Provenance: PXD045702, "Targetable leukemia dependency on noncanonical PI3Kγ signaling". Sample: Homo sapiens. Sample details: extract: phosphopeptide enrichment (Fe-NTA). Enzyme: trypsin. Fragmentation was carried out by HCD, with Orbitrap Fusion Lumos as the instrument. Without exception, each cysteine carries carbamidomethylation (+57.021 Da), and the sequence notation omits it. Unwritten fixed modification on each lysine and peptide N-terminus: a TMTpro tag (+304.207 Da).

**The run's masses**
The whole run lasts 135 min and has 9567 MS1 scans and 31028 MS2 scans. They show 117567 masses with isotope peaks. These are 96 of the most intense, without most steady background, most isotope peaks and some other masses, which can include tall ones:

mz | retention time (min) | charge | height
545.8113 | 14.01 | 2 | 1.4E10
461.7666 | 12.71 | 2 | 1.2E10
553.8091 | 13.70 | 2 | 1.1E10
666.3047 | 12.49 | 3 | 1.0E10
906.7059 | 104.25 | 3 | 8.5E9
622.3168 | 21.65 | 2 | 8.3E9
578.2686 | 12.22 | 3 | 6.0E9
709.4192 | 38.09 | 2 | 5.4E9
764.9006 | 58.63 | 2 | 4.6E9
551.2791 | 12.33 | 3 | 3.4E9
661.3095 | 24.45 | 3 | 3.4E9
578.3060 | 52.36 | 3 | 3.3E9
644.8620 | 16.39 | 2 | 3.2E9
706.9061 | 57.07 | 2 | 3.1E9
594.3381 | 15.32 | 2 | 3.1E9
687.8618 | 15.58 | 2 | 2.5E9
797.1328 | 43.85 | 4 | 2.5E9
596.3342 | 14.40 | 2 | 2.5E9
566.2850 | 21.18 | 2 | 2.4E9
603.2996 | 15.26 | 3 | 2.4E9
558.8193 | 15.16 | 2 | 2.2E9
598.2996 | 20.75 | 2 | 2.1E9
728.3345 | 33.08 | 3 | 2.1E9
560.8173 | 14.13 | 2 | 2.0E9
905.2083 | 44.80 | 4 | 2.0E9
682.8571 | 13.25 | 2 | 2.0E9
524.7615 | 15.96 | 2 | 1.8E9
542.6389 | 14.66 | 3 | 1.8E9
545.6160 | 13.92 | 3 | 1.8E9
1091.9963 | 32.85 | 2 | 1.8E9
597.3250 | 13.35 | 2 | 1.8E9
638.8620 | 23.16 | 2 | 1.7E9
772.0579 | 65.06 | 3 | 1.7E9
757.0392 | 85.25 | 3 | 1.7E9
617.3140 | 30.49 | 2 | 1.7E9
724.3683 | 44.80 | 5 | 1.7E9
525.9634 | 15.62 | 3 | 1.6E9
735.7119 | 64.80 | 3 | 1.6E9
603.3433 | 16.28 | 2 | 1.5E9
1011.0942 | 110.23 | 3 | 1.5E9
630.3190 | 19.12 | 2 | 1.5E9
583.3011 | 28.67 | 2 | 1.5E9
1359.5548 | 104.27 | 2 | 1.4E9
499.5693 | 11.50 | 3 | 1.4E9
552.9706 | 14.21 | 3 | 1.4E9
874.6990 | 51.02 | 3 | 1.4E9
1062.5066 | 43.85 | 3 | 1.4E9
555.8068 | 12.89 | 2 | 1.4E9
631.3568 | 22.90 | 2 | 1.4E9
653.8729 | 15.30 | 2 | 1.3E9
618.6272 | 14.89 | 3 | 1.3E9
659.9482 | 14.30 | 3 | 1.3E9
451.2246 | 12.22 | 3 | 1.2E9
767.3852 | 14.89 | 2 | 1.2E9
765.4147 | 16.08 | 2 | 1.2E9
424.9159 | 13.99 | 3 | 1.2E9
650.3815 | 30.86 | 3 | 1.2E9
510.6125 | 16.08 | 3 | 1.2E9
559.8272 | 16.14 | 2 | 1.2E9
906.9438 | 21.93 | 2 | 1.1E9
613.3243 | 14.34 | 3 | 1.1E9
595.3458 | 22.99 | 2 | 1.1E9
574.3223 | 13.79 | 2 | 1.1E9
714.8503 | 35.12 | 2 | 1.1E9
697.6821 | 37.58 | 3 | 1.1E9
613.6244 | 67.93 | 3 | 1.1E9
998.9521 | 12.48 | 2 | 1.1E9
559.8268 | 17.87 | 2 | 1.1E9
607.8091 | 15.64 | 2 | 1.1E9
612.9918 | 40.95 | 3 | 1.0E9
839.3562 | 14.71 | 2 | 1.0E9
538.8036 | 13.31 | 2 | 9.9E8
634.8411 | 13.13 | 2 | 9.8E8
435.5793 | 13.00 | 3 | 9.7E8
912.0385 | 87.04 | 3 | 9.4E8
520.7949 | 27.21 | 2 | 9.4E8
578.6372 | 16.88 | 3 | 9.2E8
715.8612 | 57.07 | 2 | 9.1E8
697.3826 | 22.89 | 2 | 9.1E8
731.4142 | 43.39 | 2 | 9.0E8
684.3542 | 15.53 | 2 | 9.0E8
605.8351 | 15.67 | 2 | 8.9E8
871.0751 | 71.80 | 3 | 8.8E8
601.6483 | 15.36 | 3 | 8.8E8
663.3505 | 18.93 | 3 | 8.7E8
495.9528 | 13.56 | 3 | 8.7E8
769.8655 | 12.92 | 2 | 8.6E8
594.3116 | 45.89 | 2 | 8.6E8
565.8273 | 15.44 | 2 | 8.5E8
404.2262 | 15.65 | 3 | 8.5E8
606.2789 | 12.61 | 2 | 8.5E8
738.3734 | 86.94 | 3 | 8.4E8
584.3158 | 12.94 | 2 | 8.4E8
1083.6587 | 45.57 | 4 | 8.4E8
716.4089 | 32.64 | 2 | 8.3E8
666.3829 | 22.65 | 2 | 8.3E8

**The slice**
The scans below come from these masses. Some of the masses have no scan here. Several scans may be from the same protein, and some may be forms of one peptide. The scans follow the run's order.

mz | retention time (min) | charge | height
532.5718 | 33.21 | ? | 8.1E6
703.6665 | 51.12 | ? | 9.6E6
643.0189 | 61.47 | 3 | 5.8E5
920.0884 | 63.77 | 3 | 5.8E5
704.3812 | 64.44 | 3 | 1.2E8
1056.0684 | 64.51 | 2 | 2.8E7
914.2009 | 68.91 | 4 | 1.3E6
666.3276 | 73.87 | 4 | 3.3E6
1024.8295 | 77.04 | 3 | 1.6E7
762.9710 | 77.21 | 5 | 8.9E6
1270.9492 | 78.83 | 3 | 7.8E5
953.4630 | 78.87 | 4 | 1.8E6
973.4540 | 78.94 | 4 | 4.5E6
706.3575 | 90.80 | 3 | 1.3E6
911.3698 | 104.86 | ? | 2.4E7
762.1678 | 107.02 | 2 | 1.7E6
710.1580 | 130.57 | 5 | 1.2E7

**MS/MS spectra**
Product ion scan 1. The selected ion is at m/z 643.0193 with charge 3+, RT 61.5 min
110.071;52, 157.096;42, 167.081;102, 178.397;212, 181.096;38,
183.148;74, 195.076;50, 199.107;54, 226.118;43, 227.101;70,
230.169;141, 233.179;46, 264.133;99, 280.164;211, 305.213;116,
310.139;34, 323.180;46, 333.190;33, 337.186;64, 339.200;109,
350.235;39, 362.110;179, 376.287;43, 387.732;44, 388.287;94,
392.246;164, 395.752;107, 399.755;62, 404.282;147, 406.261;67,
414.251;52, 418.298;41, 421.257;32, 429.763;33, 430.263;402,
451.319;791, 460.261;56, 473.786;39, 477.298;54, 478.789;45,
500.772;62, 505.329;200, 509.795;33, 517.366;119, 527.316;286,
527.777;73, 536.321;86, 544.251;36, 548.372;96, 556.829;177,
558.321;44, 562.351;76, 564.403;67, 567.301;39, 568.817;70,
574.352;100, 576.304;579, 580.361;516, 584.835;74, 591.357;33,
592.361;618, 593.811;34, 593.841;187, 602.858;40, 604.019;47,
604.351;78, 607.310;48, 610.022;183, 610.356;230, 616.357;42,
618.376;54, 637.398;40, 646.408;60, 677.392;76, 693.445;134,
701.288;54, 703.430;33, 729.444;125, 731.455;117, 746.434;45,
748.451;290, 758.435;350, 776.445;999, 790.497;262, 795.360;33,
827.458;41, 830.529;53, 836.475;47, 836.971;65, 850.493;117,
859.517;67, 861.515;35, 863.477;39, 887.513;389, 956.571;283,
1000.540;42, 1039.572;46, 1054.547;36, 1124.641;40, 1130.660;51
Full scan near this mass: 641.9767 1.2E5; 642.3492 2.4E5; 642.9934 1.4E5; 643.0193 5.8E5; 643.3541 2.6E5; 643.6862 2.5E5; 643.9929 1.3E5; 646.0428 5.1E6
Explained peaks:
- 451.319: y1
- 580.361: y2
- 693.445: y3
- 790.497: y4
- 395.752: y4^2
- 1054.547: y6
- 527.777: y6^2
- 576.304: y7^2
- 392.246: b1
- 505.329: b2
- 592.361: b3
- 776.445: b5
- 562.351: y2-H2O
- 859.517: y5-H3PO4
- 430.263: y5-H3PO4^2
- 956.571: y6-H3PO4
- 478.789: y6-H3PO4^2
- 527.316: y7-H3PO4^2
- 567.301: y7-H2O^2
- 574.352: b3-H2O
- 758.435: b5-H2O
- 1039.572: b8-H3PO4
- 748.451: a5
- 610.356: precursor-H3PO4^3
- 362.110: int(PPS[+79.9663])
- 701.288: int(PPS[+79.9663]PLE)
- 305.213: intact tag
Ranked matches:
#1 SLSPSPPS[+79.9663]PLEK: near certain, 99%
Source protein: Microtubule-associated protein 1B (MAP1B, P46821)

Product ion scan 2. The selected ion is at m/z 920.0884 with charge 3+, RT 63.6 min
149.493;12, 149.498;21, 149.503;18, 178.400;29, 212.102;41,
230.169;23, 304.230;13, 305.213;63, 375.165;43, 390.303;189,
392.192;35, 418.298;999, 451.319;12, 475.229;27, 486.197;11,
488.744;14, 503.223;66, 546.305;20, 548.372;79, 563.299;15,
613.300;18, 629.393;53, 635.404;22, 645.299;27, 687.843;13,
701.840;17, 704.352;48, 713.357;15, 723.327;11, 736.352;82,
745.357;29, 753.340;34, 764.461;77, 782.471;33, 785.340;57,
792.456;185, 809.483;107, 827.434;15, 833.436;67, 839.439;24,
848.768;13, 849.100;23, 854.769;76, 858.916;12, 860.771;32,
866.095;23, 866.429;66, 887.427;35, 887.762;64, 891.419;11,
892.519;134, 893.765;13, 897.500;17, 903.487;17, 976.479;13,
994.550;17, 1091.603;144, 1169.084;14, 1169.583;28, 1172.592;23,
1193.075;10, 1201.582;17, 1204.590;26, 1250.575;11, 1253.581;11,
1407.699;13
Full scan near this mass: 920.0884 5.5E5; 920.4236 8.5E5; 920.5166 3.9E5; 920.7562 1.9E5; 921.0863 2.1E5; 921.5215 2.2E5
Explained peaks:
- 451.319: y1
- 548.372: y2
- 635.404: y3
- 782.471: y4
- 897.500: y5
- 994.550: y6
- 1091.603: y7
- 546.305: y7^2
- 563.299: b2
- 723.327: b3
- 976.479: b5
- 488.744: b5^2
- 764.461: y4-H2O
- 645.299: b8-H3PO4^2
- 701.840: b9-H3PO4^2
- 785.340: b10-H3PO4^2
- 887.427: precursor-H3PO4^3
- 305.213: intact tag
- 887.762: precursor-H3PO4^3 isotope
Ranked matches:
#1 EECPRPM[+15.9949]S[+79.9663]IS[+79.9663]PPDFSPK: near certain, 99%
Source protein: Microtubule-associated protein 1B (MAP1B, P46821)

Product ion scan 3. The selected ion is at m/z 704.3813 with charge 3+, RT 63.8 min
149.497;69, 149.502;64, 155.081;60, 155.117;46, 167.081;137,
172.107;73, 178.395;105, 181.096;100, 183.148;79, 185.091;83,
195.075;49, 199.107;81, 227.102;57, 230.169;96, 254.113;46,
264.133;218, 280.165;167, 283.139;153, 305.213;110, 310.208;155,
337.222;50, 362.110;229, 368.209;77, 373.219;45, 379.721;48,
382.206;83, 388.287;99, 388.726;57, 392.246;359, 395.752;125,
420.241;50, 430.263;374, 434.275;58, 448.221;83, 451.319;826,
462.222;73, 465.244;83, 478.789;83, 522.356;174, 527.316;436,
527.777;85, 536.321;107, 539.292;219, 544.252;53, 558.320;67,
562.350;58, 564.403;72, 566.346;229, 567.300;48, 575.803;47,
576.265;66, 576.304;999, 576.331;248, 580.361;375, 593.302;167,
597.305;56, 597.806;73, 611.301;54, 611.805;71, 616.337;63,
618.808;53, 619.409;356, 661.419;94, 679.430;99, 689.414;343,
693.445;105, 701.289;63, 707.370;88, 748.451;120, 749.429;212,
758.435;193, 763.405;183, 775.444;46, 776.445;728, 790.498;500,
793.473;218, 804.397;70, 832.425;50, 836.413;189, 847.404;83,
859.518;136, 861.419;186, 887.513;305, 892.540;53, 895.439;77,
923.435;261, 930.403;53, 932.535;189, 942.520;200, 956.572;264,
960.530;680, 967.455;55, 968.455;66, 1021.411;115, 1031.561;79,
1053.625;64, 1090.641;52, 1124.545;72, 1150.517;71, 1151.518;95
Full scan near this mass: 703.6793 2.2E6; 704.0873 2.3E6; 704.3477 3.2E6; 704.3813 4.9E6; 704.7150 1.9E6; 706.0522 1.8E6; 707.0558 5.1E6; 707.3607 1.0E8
Against scan 1, the neutral mass is about 184.09 Da heavier. The peaks in common include that scan's b1, y1, y2, y3, y4, y4^2, y6^2 and y7^2. Moved by the same mass: that scan's b2 to 689.414 (b4 here), b3 to 776.445 (b5 here), b5 to 960.530 (b7 here).
Explained peaks:
- 451.319: y1
- 580.361: y2
- 693.445: y3
- 790.498: y4
- 395.752: y4^2
- 527.777: y6^2
- 576.304: y7^2
- 392.246: b1
- 576.331: b3
- 689.414: b4
- 776.445: b5
- 960.530: b7
- 562.350: y2-H2O
- 859.518: y5-H3PO4
- 430.263: y5-H3PO4^2
- 956.572: y6-H3PO4
- 478.789: y6-H3PO4^2
- 1053.625: y7-H3PO4
- 527.316: y7-H3PO4^2
- 567.300: y7-H2O^2
- 611.301: y8-NH3^2
- 558.320: b3-H2O
- 758.435: b5-H2O
- 942.520: b7-H2O
- 661.419: a4
- 748.451: a5
- 932.535: a7
- 167.081: int(PS-H2O)
- 185.091: int(PS)
- 362.110: int(PPS[+79.9663])
- 701.289: int(PPS[+79.9663]PLE)
- 305.213: intact tag
- 611.805: y8-NH3^2 isotope
Ranked matches:
#1 SPSLSPSPPS[+79.9663]PLEK: near certain, 99%
Source protein: Microtubule-associated protein 1B (MAP1B, P46821)

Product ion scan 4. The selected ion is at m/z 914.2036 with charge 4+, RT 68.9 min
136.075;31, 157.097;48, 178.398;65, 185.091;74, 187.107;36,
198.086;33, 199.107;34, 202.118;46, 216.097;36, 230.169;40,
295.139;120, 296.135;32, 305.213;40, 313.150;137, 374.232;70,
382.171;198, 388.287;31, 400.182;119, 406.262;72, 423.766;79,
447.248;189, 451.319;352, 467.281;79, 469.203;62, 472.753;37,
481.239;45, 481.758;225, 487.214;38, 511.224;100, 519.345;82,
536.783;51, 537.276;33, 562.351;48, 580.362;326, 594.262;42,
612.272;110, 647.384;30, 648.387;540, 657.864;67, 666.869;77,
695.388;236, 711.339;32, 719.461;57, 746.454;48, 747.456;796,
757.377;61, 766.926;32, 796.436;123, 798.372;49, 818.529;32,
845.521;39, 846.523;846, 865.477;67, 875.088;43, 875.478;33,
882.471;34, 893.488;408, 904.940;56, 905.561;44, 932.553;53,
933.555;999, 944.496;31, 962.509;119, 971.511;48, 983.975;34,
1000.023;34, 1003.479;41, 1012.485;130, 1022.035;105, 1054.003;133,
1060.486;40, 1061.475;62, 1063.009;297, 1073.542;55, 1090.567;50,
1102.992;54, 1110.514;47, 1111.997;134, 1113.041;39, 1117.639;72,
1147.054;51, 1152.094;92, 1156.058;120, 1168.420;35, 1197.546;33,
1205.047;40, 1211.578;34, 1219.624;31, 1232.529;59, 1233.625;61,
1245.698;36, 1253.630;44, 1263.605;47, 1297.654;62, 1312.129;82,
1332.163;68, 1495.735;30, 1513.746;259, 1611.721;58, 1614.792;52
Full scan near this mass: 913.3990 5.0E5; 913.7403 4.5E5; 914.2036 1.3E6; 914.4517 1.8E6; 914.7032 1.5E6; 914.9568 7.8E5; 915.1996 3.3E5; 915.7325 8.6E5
Explained peaks:
- 451.319: y1
- 580.362: y2
- 695.388: y3
- 796.436: y4
- 893.488: y5
- 447.248: y5^2
- 1060.486: y6
- 1611.721: y10
- 1061.475: y16^2
- 1111.997: y17^2
- 1205.047: y19^2
- 406.262: b1
- 519.345: b2
- 648.387: b3
- 747.456: b4
- 846.523: b5
- 933.555: b6
- 1117.639: b8
- 1245.698: b9
- 971.511: b17^2
- 1022.035: b18^2
- 1152.094: b20^2
- 1233.625: b21^2
- 1297.654: b22^2
- 562.351: y2-H2O
- 875.478: y5-H2O
- 962.509: y6-H3PO4
- 481.758: y6-H3PO4^2
- 1090.567: y7-H3PO4
- 1253.630: y8-H3PO4
- 1513.746: y10-H3PO4
- 757.377: y10-H3PO4^2
- 1614.792: y11-H3PO4
- 904.940: y13-H3PO4^2
- 983.975: y15-H3PO4^2
- 1012.485: y16-H3PO4^2
- 1063.009: y17-H3PO4^2
- 1102.992: y17-H2O^2
- 1156.058: y19-H3PO4^2
- 1263.605: y21-H3PO4^2
- 1312.129: y22-H3PO4^2
- 1332.163: b23-H3PO4^2
- 719.461: a4
- 818.529: a5
- 905.561: a6
- 157.097: int(SP-CO)
- 185.091: int(SP)
- 187.107: int(VS)
- 198.086: int(SQ-H2O)
- 199.107: int(TP)
- 216.097: int(SQ)
- 295.139: int(PSQ-H2O)
- 296.135: int(GHT)
- 313.150: int(PSQ)
- 400.182: int(SPSQ)
- 136.075: imm. Y
- 305.213: intact tag
Ranked matches:
#1 TLEVVSPSQSVTGSAGHTPYYQS[+79.9663]PTDEK: near certain, 99%
Source protein: Microtubule-associated protein 1B (MAP1B, P46821)

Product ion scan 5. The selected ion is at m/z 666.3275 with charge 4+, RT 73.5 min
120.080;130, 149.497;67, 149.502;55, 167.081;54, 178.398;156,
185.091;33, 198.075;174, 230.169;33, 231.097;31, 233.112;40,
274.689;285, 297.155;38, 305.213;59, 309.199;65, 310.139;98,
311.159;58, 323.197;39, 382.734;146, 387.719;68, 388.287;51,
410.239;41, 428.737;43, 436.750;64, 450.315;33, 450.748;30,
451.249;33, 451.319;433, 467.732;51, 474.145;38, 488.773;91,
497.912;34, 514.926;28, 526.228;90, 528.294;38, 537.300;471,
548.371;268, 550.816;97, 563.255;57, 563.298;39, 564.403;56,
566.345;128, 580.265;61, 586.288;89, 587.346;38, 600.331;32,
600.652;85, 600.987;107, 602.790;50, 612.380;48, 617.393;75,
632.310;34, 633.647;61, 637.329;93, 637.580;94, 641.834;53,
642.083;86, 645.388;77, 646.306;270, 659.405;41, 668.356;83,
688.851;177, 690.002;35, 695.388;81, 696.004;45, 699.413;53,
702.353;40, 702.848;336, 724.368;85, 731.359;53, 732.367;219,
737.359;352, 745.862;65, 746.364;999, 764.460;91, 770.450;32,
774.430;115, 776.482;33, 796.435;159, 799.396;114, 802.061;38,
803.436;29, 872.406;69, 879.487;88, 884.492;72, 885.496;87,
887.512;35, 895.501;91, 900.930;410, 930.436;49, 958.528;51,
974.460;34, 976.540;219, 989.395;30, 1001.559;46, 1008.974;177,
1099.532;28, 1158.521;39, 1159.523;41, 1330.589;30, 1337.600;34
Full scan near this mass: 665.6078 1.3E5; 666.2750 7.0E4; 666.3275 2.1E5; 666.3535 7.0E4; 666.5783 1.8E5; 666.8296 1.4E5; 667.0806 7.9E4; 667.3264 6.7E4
Compared with scan 2, the neutral mass is about 95.96 Da lighter. Shared peaks include that scan's b2, y1 and y2.
Explained peaks:
- 451.319: y1
- 548.371: y2
- 274.689: y2^2
- 586.288: y7^2
- 563.298: b2
- 602.790: b7^2
- 646.306: b8^2
- 702.848: b9^2
- 746.364: b10^2
- 900.930: b13^2
- 974.460: b14^2
- 617.393: y3-H3PO4
- 309.199: y3-H3PO4^2
- 764.460: y4-H3PO4
- 382.734: y4-H3PO4^2
- 879.487: y5-H3PO4
- 976.540: y6-H3PO4
- 488.773: y6-H3PO4^2
- 537.300: y7-H3PO4^2
- 737.359: b10-H2O^2
- 1008.974: b15-H3PO4^2
- 641.834: precursor-H3PO4^4
- 167.081: int(SP-H2O)
- 185.091: int(SP)
- 310.139: int(PPD)
- 120.080: imm. F
- 305.213: intact tag
- 642.083: precursor-H3PO4^4 isotope
Ranked matches:
#1 EECPRPMSISPPDFS[+79.9663]PK: near certain, 99%
Source protein: Microtubule-associated protein 1B (MAP1B, P46821)

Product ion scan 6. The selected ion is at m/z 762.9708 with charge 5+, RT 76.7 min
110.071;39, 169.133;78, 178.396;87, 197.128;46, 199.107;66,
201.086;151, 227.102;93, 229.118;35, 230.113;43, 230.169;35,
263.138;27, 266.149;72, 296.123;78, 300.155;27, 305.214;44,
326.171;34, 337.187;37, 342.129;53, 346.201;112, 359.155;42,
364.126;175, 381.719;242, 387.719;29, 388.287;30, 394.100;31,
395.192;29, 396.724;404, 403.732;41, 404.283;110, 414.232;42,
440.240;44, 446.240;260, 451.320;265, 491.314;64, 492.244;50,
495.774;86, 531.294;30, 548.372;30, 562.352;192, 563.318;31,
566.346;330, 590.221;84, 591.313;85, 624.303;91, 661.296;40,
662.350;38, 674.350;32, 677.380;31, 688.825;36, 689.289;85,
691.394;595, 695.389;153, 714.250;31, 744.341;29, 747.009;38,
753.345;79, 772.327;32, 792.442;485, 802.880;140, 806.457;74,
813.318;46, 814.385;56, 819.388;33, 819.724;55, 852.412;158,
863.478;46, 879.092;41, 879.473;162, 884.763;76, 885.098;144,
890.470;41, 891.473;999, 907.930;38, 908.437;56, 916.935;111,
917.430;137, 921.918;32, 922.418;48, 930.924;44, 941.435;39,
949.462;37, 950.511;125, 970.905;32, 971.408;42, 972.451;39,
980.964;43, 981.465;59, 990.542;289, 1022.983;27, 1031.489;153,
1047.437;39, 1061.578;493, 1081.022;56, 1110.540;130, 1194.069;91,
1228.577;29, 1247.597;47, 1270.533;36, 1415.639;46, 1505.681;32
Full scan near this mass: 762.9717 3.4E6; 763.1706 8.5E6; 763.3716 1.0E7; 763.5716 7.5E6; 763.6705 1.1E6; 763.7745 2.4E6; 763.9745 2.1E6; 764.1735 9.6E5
Explained peaks:
- 451.320: y1
- 566.346: y2
- 695.389: y3
- 792.442: y4
- 396.724: y4^2
- 879.473: y5
- 440.240: y5^2
- 950.511: y6
- 1110.540: y7
- 1247.597: y8
- 624.303: y8^2
- 688.825: y9^2
- 1505.681: y10
- 753.345: y10^2
- 802.880: y11^2
- 852.412: y12^2
- 916.935: y13^2
- 980.964: y14^2
- 1031.489: y15^2
- 1081.022: y16^2
- 1194.069: y18^2
- 917.430: y21^3
- 404.283: b1
- 491.314: b2
- 562.352: b3
- 691.394: b4
- 891.473: b6
- 990.542: b7
- 1061.578: b8
- 677.380: y3-H2O
- 387.719: y4-H2O^2
- 744.341: y10-H2O^2
- 907.930: y13-H2O^2
- 972.451: y14-NH3^2
- 1022.983: y15-NH3^2
- 1228.577: y19-H3PO4^2
- 863.478: a6
- 169.133: int(PV-CO)
- 197.128: int(PV)
- 199.107: int(PE-CO)
- 201.086: int(AE)
- 227.102: int(PE)
- 229.118: int(EV)
- 230.113: int(TQ)
- 300.155: int(AEV)
- 326.171: int(PEV)
- 342.129: int(PED)
- 359.155: int(TQE)
- 364.126: int(PVS[+79.9663])
- 394.100: int(S[+79.9663]PE)
- 590.221: int(PVS[+79.9663]PE)
- 689.289: int(PVS[+79.9663]PEV)
- 110.071: imm. H
- 305.214: intact tag
- 908.437: y13-H2O^2 isotope
- 981.465: y14^2 isotope
Ranked matches:
#1 VSAEAEVAPVS[+79.9663]PEVTQEVVEEHCASPEDK: near certain, 99%
Source protein: Microtubule-associated protein 1B (MAP1B, P46821)

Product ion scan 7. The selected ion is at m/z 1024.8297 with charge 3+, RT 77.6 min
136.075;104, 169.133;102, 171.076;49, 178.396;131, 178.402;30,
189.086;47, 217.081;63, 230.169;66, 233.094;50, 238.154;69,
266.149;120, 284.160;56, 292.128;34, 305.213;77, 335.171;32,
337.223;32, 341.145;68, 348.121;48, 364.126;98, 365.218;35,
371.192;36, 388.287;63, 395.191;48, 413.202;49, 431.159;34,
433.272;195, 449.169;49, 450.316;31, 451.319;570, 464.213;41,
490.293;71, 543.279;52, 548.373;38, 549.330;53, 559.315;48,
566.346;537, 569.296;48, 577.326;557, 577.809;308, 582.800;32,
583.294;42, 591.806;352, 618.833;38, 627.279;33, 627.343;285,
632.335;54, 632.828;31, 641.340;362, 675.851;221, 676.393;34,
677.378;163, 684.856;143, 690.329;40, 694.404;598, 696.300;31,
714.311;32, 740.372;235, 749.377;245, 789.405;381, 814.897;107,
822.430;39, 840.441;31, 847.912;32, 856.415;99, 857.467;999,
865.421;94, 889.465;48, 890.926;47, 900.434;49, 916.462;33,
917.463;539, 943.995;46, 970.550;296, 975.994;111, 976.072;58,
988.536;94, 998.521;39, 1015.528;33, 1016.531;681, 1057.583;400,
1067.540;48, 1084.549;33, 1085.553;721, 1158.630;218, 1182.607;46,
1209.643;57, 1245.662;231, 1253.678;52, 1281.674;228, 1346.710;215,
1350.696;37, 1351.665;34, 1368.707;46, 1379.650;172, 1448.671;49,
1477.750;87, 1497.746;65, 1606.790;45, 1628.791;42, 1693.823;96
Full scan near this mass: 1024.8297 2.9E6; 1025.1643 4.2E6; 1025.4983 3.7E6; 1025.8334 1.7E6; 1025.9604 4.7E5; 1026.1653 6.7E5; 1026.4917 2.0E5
Explained peaks:
- 451.319: y1
- 566.346: y2
- 694.404: y3
- 857.467: y4
- 970.550: y5
- 1057.583: y6
- 1158.630: y7
- 1245.662: y8
- 1346.710: y9
- 1477.750: y10
- 1606.790: y11
- 1693.823: y12
- 433.272: b1
- 490.293: b2
- 577.326: b3
- 789.405: b5
- 917.463: b6
- 1016.531: b7
- 1379.650: b10
- 676.393: y3-H2O
- 677.378: y3-NH3
- 840.441: y4-NH3
- 559.315: b3-H2O
- 900.434: b6-NH3
- 998.521: b7-H2O
- 1085.553: b8-H3PO4
- 1182.607: b9-H3PO4
- 1281.674: b10-H3PO4
- 1368.707: b11-H3PO4
- 1448.671: b11-H2O
- 1497.746: b12-H3PO4
- 1628.791: b13-H3PO4
- 549.330: a3
- 889.465: a6
- 988.536: a7
- 171.076: int(TS-H2O)
- 189.086: int(TS)
- 217.081: int(SE)
- 233.094: int(MT)
- 266.149: int(PVS-H2O)
- 284.160: int(PVS)
- 292.128: int(YQ)
- 341.145: int(PDQ)
- 348.121: int(SEM)
- 364.126: int(VS[+79.9663]P)
- 413.202: int(PVSE)
- 449.169: int(SEMT)
- 136.075: imm. Y
- 305.213: intact tag
Ranked matches:
#1 QGSPDQVS[+79.9663]PVSEMTSTSLYQDK: near certain, 99%
Source protein: Microtubule-associated protein 1B (MAP1B, P46821)

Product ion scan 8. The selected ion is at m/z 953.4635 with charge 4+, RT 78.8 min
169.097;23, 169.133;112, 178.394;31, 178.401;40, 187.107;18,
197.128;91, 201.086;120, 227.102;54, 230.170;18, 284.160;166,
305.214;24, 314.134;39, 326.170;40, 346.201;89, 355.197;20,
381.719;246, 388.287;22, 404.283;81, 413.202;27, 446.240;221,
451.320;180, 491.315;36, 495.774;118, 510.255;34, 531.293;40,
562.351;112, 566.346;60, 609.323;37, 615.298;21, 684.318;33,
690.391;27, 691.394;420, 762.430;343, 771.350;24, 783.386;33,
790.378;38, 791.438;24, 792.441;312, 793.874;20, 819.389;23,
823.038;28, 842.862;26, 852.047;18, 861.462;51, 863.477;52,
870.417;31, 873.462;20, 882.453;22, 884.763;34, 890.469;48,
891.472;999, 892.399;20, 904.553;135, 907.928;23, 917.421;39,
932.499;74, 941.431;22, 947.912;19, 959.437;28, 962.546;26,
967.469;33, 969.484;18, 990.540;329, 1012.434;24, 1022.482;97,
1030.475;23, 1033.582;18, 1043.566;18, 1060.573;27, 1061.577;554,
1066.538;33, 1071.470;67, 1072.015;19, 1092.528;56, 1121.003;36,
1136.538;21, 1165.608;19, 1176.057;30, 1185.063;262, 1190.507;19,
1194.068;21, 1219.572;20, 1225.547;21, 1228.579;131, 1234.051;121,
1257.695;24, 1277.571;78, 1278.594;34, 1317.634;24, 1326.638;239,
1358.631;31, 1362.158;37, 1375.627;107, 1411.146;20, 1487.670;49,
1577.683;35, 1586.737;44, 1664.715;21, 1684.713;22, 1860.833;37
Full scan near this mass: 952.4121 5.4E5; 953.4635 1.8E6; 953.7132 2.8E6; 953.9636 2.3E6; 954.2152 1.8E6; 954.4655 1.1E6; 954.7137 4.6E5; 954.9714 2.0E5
Same neutral mass as scan 6, at another charge, but 2 min later. A modification may sit on another residue here, which would move the fragments between the two sites. Shared peaks include scan 6's b4, b6, b7, b8, y1, y2, y4 and y21^3.
Explained peaks:
- 451.320: y1
- 566.346: y2
- 792.441: y4
- 959.437: y5
- 1030.475: y6
- 1190.507: y7
- 1684.713: y11
- 842.862: y11^2
- 892.399: y12^2
- 1071.470: y15^2
- 1121.003: y16^2
- 1234.051: y18^2
- 823.038: y18^3
- 1277.571: y19^2
- 852.047: y19^3
- 1375.627: y21^2
- 917.421: y21^3
- 1411.146: y22^2
- 404.283: b1
- 491.315: b2
- 562.351: b3
- 691.394: b4
- 762.430: b5
- 891.472: b6
- 990.540: b7
- 1061.577: b8
- 1257.695: b10
- 861.462: y5-H3PO4
- 941.431: y5-H2O
- 932.499: y6-H3PO4
- 1092.528: y7-H3PO4
- 615.298: y8-H3PO4^2
- 1358.631: y9-H3PO4
- 1487.670: y10-H3PO4
- 1586.737: y11-H3PO4
- 793.874: y11-H3PO4^2
- 907.928: y13-H3PO4^2
- 947.912: y13-H2O^2
- 1012.434: y14-NH3^2
- 1022.482: y15-H3PO4^2
- 1072.015: y16-H3PO4^2
- 1185.063: y18-H3PO4^2
- 1225.547: y18-NH3^2
- 1228.579: y19-H3PO4^2
- 1326.638: y21-H3PO4^2
- 1362.158: y22-H3PO4^2
- 873.462: b6-H2O
- 1043.566: b8-H2O
- 863.477: a6
- 962.546: a7
- 1033.582: a8
- 169.097: int(AP)
- 169.133: int(PV-CO)
- 187.107: int(VS)
- 197.128: int(PV)
- 201.086: int(AE)
- 227.102: int(PE)
- 284.160: int(PVS)
- 314.134: int(SPE)
- 326.170: int(PEV)
- 355.197: int(APVS)
- 413.202: int(VSPE)
- 510.255: int(PVSPE)
- 609.323: int(PVSPEV)
- 684.318: int(PEVTQE)
- 305.214: intact tag
Ranked matches:
#1 VSAEAEVAPVSPEVTQEVVEEHCAS[+79.9663]PEDK: near certain, 99%
Source protein: Microtubule-associated protein 1B (MAP1B, P46821)

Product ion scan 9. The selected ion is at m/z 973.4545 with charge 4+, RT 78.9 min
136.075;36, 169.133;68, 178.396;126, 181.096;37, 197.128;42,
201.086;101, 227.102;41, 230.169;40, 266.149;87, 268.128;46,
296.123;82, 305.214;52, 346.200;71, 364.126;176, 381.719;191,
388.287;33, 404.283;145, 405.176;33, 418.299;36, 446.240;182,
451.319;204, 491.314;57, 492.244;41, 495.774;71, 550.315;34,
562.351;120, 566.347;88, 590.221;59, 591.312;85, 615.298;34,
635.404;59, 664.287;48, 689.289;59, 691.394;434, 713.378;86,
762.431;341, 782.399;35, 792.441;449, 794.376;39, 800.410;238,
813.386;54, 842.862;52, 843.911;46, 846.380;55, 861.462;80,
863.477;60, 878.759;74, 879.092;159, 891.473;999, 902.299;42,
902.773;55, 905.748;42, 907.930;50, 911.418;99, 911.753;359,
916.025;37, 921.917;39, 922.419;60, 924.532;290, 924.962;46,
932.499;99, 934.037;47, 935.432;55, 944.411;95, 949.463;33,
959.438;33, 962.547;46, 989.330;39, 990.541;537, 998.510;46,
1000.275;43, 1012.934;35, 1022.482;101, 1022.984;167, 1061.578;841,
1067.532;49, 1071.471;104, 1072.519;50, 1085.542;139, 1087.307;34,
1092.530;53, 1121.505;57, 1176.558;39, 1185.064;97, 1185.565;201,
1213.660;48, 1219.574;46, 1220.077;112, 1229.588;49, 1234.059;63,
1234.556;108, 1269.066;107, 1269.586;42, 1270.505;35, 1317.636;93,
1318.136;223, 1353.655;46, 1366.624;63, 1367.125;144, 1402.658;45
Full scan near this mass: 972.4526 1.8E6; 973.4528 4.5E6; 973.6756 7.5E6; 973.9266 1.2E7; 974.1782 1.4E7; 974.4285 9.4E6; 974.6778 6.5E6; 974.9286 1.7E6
Compared with scan 8, the neutral mass is about 79.96 Da heavier. Recurring here: that scan's b8, y1, y2, y4, y5, y11^2, y15^2 and y18^2.
Explained peaks:
- 451.319: y1
- 566.347: y2
- 792.441: y4
- 959.438: y5
- 664.287: y8^2
- 842.862: y11^2
- 1071.471: y15^2
- 1234.059: y18^2
- 404.283: b1
- 491.314: b2
- 562.351: b3
- 691.394: b4
- 762.431: b5
- 891.473: b6
- 990.541: b7
- 1061.578: b8
- 861.462: y5-H3PO4
- 932.499: y6-H3PO4
- 1092.530: y7-H3PO4
- 1229.588: y8-H3PO4
- 615.298: y8-H3PO4^2
- 907.930: y13-H3PO4^2
- 1022.482: y15-H3PO4^2
- 1185.064: y18-H3PO4^2
- 1366.624: y21-H3PO4^2
- 863.477: a6
- 962.547: a7
- 169.133: int(PV-CO)
- 197.128: int(PV)
- 201.086: int(AE)
- 227.102: int(PE)
- 364.126: int(PVS[+79.9663])
- 590.221: int(PVS[+79.9663]PE)
- 689.289: int(PVS[+79.9663]PEV)
- 305.214: intact tag
- 1022.984: y15-H3PO4^2 isotope
- 1185.565: y18-H3PO4^2 isotope
- 1234.556: y18^2 isotope
- 1367.125: y21-H3PO4^2 isotope
Ranked matches:
#1 VSAEAEVAPVS[+79.9663]PEVTQEVVEEHCAS[+79.9663]PEDK: near certain, 99%
Source protein: Microtubule-associated protein 1B (MAP1B, P46821)

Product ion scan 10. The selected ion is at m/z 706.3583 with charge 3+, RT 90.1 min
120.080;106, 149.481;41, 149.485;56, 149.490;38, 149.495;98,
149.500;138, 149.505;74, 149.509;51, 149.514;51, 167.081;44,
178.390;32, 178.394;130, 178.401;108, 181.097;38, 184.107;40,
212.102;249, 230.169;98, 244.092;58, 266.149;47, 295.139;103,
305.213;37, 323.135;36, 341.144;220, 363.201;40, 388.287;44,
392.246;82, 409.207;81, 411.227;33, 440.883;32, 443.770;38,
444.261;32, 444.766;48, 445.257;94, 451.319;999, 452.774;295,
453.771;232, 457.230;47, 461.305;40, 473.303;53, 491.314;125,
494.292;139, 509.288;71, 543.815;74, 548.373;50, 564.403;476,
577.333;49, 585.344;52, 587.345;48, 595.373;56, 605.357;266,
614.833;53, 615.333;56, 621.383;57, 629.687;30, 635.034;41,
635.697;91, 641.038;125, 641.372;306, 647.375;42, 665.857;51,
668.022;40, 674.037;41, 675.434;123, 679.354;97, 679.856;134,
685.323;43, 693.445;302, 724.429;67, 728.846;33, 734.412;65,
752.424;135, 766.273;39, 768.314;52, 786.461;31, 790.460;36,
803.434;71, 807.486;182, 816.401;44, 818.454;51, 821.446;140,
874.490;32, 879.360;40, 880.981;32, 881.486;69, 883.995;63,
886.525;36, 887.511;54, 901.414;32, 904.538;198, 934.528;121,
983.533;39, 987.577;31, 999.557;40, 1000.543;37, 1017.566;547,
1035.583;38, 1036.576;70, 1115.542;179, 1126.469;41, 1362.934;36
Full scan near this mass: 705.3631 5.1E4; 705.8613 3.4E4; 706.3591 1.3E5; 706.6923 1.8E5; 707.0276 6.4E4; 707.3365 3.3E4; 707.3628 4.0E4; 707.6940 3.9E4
Explained peaks:
- 451.319: y1
- 564.403: y2
- 693.445: y3
- 807.486: y4
- 904.538: y5
- 452.774: y5^2
- 392.246: b1
- 491.314: b2
- 605.357: b3
- 752.424: b4
- 675.434: y3-H2O
- 790.460: y4-NH3
- 886.525: y5-H2O
- 887.511: y5-NH3
- 443.770: y5-H2O^2
- 444.261: y5-NH3^2
- 987.577: y6-H3PO4
- 494.292: y6-H3PO4^2
- 473.303: b2-H2O
- 587.345: b3-H2O
- 734.412: b4-H2O
- 821.446: b5-H3PO4
- 901.414: b5-H2O
- 934.528: b6-H3PO4
- 1115.542: b7-H3PO4
- 724.429: a4
- 184.107: int(PN-CO)
- 212.102: int(PN)
- 244.092: int(NE)
- 323.135: int(PNE-H2O)
- 341.144: int(PNE)
- 120.080: imm. F
- 305.213: intact tag
Ranked matches:
#1 SVNFS[+79.9663]LT[+79.9663]PNEIK: near certain, 99%
Source protein: Microtubule-associated protein 1B (MAP1B, P46821)

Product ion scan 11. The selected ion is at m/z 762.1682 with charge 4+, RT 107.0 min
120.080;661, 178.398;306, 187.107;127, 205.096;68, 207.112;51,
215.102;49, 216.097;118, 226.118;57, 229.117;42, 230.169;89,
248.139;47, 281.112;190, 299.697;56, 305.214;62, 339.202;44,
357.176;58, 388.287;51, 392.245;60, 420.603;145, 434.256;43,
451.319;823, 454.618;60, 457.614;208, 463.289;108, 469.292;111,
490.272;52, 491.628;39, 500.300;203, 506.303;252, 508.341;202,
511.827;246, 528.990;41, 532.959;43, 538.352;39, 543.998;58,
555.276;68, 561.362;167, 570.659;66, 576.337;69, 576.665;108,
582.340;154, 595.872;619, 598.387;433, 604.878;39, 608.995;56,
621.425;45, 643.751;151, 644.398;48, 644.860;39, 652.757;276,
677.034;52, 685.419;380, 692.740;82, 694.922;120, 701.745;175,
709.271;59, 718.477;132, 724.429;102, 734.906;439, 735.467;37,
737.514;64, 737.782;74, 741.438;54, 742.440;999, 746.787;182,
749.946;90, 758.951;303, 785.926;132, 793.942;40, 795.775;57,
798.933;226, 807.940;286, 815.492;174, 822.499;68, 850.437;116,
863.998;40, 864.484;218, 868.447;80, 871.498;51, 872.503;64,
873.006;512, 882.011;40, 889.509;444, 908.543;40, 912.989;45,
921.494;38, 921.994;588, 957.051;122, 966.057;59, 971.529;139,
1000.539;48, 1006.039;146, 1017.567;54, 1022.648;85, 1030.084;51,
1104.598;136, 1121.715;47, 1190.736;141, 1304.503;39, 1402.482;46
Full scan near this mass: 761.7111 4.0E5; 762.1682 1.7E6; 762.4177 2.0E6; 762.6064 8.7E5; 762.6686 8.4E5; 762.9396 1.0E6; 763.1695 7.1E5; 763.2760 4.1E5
Explained peaks:
- 451.319: y1
- 598.387: y2
- 299.697: y2^2
- 685.419: y3
- 742.440: y4
- 889.509: y5
- 1017.567: y6
- 1104.598: y7
- 737.514: b1
- 1022.648: b4
- 511.827: b4^2
- 1121.715: b5
- 561.362: b5^2
- 644.860: b6^2
- 807.940: b9^2
- 864.484: b10^2
- 921.994: b11^2
- 971.529: b12^2
- 724.429: y4-H2O
- 871.498: y5-H2O
- 1000.539: y6-NH3
- 1190.736: b6-H3PO4
- 595.872: b6-H3PO4^2
- 644.398: b7-H3PO4^2
- 694.922: b8-H3PO4^2
- 734.906: b8-H2O^2
- 758.951: b9-H3PO4^2
- 798.933: b9-H2O^2
- 815.492: b10-H3PO4^2
- 873.006: b11-H3PO4^2
- 912.989: b11-H2O^2
- 966.057: b13-H3PO4^2
- 1006.039: b13-H2O^2
- 1030.084: b14-H3PO4^2
- 187.107: int(VS)
- 205.096: int(FG)
- 215.102: int(DV)
- 216.097: int(SQ)
- 229.117: int(ID)
- 357.176: int(QID)
- 555.276: int(PTQID)
- 120.080: imm. F
- 305.214: intact tag
Ranked matches:
#1 KLGDVS[+79.9663]PTQIDVSQFGSFK: near certain, 99%
Source protein: Microtubule-associated protein 1B (MAP1B, P46821)

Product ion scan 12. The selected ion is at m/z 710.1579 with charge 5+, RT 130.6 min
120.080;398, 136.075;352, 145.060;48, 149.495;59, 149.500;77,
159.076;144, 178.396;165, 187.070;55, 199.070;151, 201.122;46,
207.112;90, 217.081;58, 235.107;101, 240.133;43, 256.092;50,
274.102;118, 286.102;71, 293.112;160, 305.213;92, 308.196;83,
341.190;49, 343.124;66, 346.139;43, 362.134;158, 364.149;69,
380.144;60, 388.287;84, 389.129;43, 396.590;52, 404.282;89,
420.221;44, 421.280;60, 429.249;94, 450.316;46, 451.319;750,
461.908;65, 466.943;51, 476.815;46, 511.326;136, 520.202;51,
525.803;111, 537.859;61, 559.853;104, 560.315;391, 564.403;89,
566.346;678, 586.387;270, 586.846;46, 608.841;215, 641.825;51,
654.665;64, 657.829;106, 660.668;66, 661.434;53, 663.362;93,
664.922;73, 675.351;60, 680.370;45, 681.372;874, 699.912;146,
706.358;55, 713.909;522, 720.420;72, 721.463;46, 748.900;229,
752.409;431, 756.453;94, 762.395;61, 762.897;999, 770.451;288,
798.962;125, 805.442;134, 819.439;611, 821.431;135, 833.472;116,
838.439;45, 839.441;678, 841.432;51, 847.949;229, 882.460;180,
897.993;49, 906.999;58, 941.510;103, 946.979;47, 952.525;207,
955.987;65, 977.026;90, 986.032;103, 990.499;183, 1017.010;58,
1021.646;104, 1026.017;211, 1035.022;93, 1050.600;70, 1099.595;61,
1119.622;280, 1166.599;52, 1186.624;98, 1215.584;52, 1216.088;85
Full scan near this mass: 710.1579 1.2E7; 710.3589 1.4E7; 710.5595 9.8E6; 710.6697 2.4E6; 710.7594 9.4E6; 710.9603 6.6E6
Explained peaks:
- 451.319: y1
- 566.346: y2
- 681.372: y3
- 341.190: y3^2
- 752.409: y4
- 839.441: y5
- 420.221: y5^2
- 952.525: y6
- 1099.595: y7
- 1186.624: y8
- 404.282: b1
- 1050.600: b6
- 525.803: b6^2
- 657.829: b8^2
- 706.358: b9^2
- 762.897: b10^2
- 819.439: b11^2
- 847.949: b12^2
- 955.987: b14^2
- 1035.022: b16^2
- 663.362: y3-H2O
- 821.431: y5-H2O
- 586.387: b3-H3PO4
- 476.815: b6-H3PO4^2
- 1119.622: b7-H3PO4
- 560.315: b7-H3PO4^2
- 608.841: b8-H3PO4^2
- 713.909: b10-H3PO4^2
- 770.451: b11-H3PO4^2
- 798.962: b12-H3PO4^2
- 882.460: b13-H2O^2
- 906.999: b14-H3PO4^2
- 946.979: b14-H2O^2
- 990.499: b15-H2O^2
- 986.032: b16-H3PO4^2
- 1026.017: b16-H2O^2
- 1215.584: b19-H2O^2
- 1216.088: b19-NH3^2
- 145.060: int(GS)
- 159.076: int(SA)
- 187.070: int(AD)
- 199.070: int(SE-H2O)
- 201.122: int(LS)
- 207.112: int(AY-CO)
- 217.081: int(SE)
- 235.107: int(AY)
- 256.092: int(GSE-H2O)
- 274.102: int(GSE)
- 293.112: int(YE)
- 308.196: int(PPL)
- 346.139: int(AYE-H2O)
- 362.134: int(YES-H2O)
- 364.149: int(AYE)
- 380.144: int(YES)
- 389.129: int(SADD)
- 421.280: int(PPLI)
- 120.080: imm. F
- 136.075: imm. Y
- 305.213: intact tag
Ranked matches:
#1 VLS[+79.9663]PLRS[+79.9663]PPLIGSESAYESFLSADDK: near certain, 99%
Source protein: Microtubule-associated protein 1B (MAP1B, P46821)

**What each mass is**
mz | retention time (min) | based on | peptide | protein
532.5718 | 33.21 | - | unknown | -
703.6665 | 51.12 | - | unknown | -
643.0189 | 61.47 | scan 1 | SLSPSPPS[+79.9663]PLEK | MAP1B
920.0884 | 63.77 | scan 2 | EECPRPM[+15.9949]S[+79.9663]IS[+79.9663]PPDFSPK | MAP1B
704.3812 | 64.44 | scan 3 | SPSLSPSPPS[+79.9663]PLEK | MAP1B
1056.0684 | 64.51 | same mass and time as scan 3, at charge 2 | SPSLSPSPPS[+79.9663]PLEK | MAP1B
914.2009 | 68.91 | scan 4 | TLEVVSPSQSVTGSAGHTPYYQS[+79.9663]PTDEK | MAP1B
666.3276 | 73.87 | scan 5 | EECPRPMSISPPDFS[+79.9663]PK | MAP1B
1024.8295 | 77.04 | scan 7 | QGSPDQVS[+79.9663]PVSEMTSTSLYQDK | MAP1B
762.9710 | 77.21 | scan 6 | VSAEAEVAPVS[+79.9663]PEVTQEVVEEHCASPEDK | MAP1B
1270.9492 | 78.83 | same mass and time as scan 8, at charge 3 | VSAEAEVAPVSPEVTQEVVEEHCAS[+79.9663]PEDK | MAP1B
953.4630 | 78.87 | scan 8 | VSAEAEVAPVSPEVTQEVVEEHCAS[+79.9663]PEDK | MAP1B
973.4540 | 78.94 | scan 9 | VSAEAEVAPVS[+79.9663]PEVTQEVVEEHCAS[+79.9663]PEDK | MAP1B
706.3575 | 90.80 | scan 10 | SVNFS[+79.9663]LT[+79.9663]PNEIK | MAP1B
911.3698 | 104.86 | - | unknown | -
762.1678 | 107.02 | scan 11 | KLGDVS[+79.9663]PTQIDVSQFGSFK | MAP1B
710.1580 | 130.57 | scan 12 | VLS[+79.9663]PLRS[+79.9663]PPLIGSESAYESFLSADDK | MAP1B

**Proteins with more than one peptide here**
- Scans 1, 2, 3, 4, 5, 6, 7, 8, 9, 10, 11 and 12: 9 peptides of Microtubule-associated protein 1B (MAP1B, P46821). These scans cover residues 1256-1269, 1276-1344, 1394-1419, 1436-1457, 1496-1514 and 1611-1627 of its 2468 residues.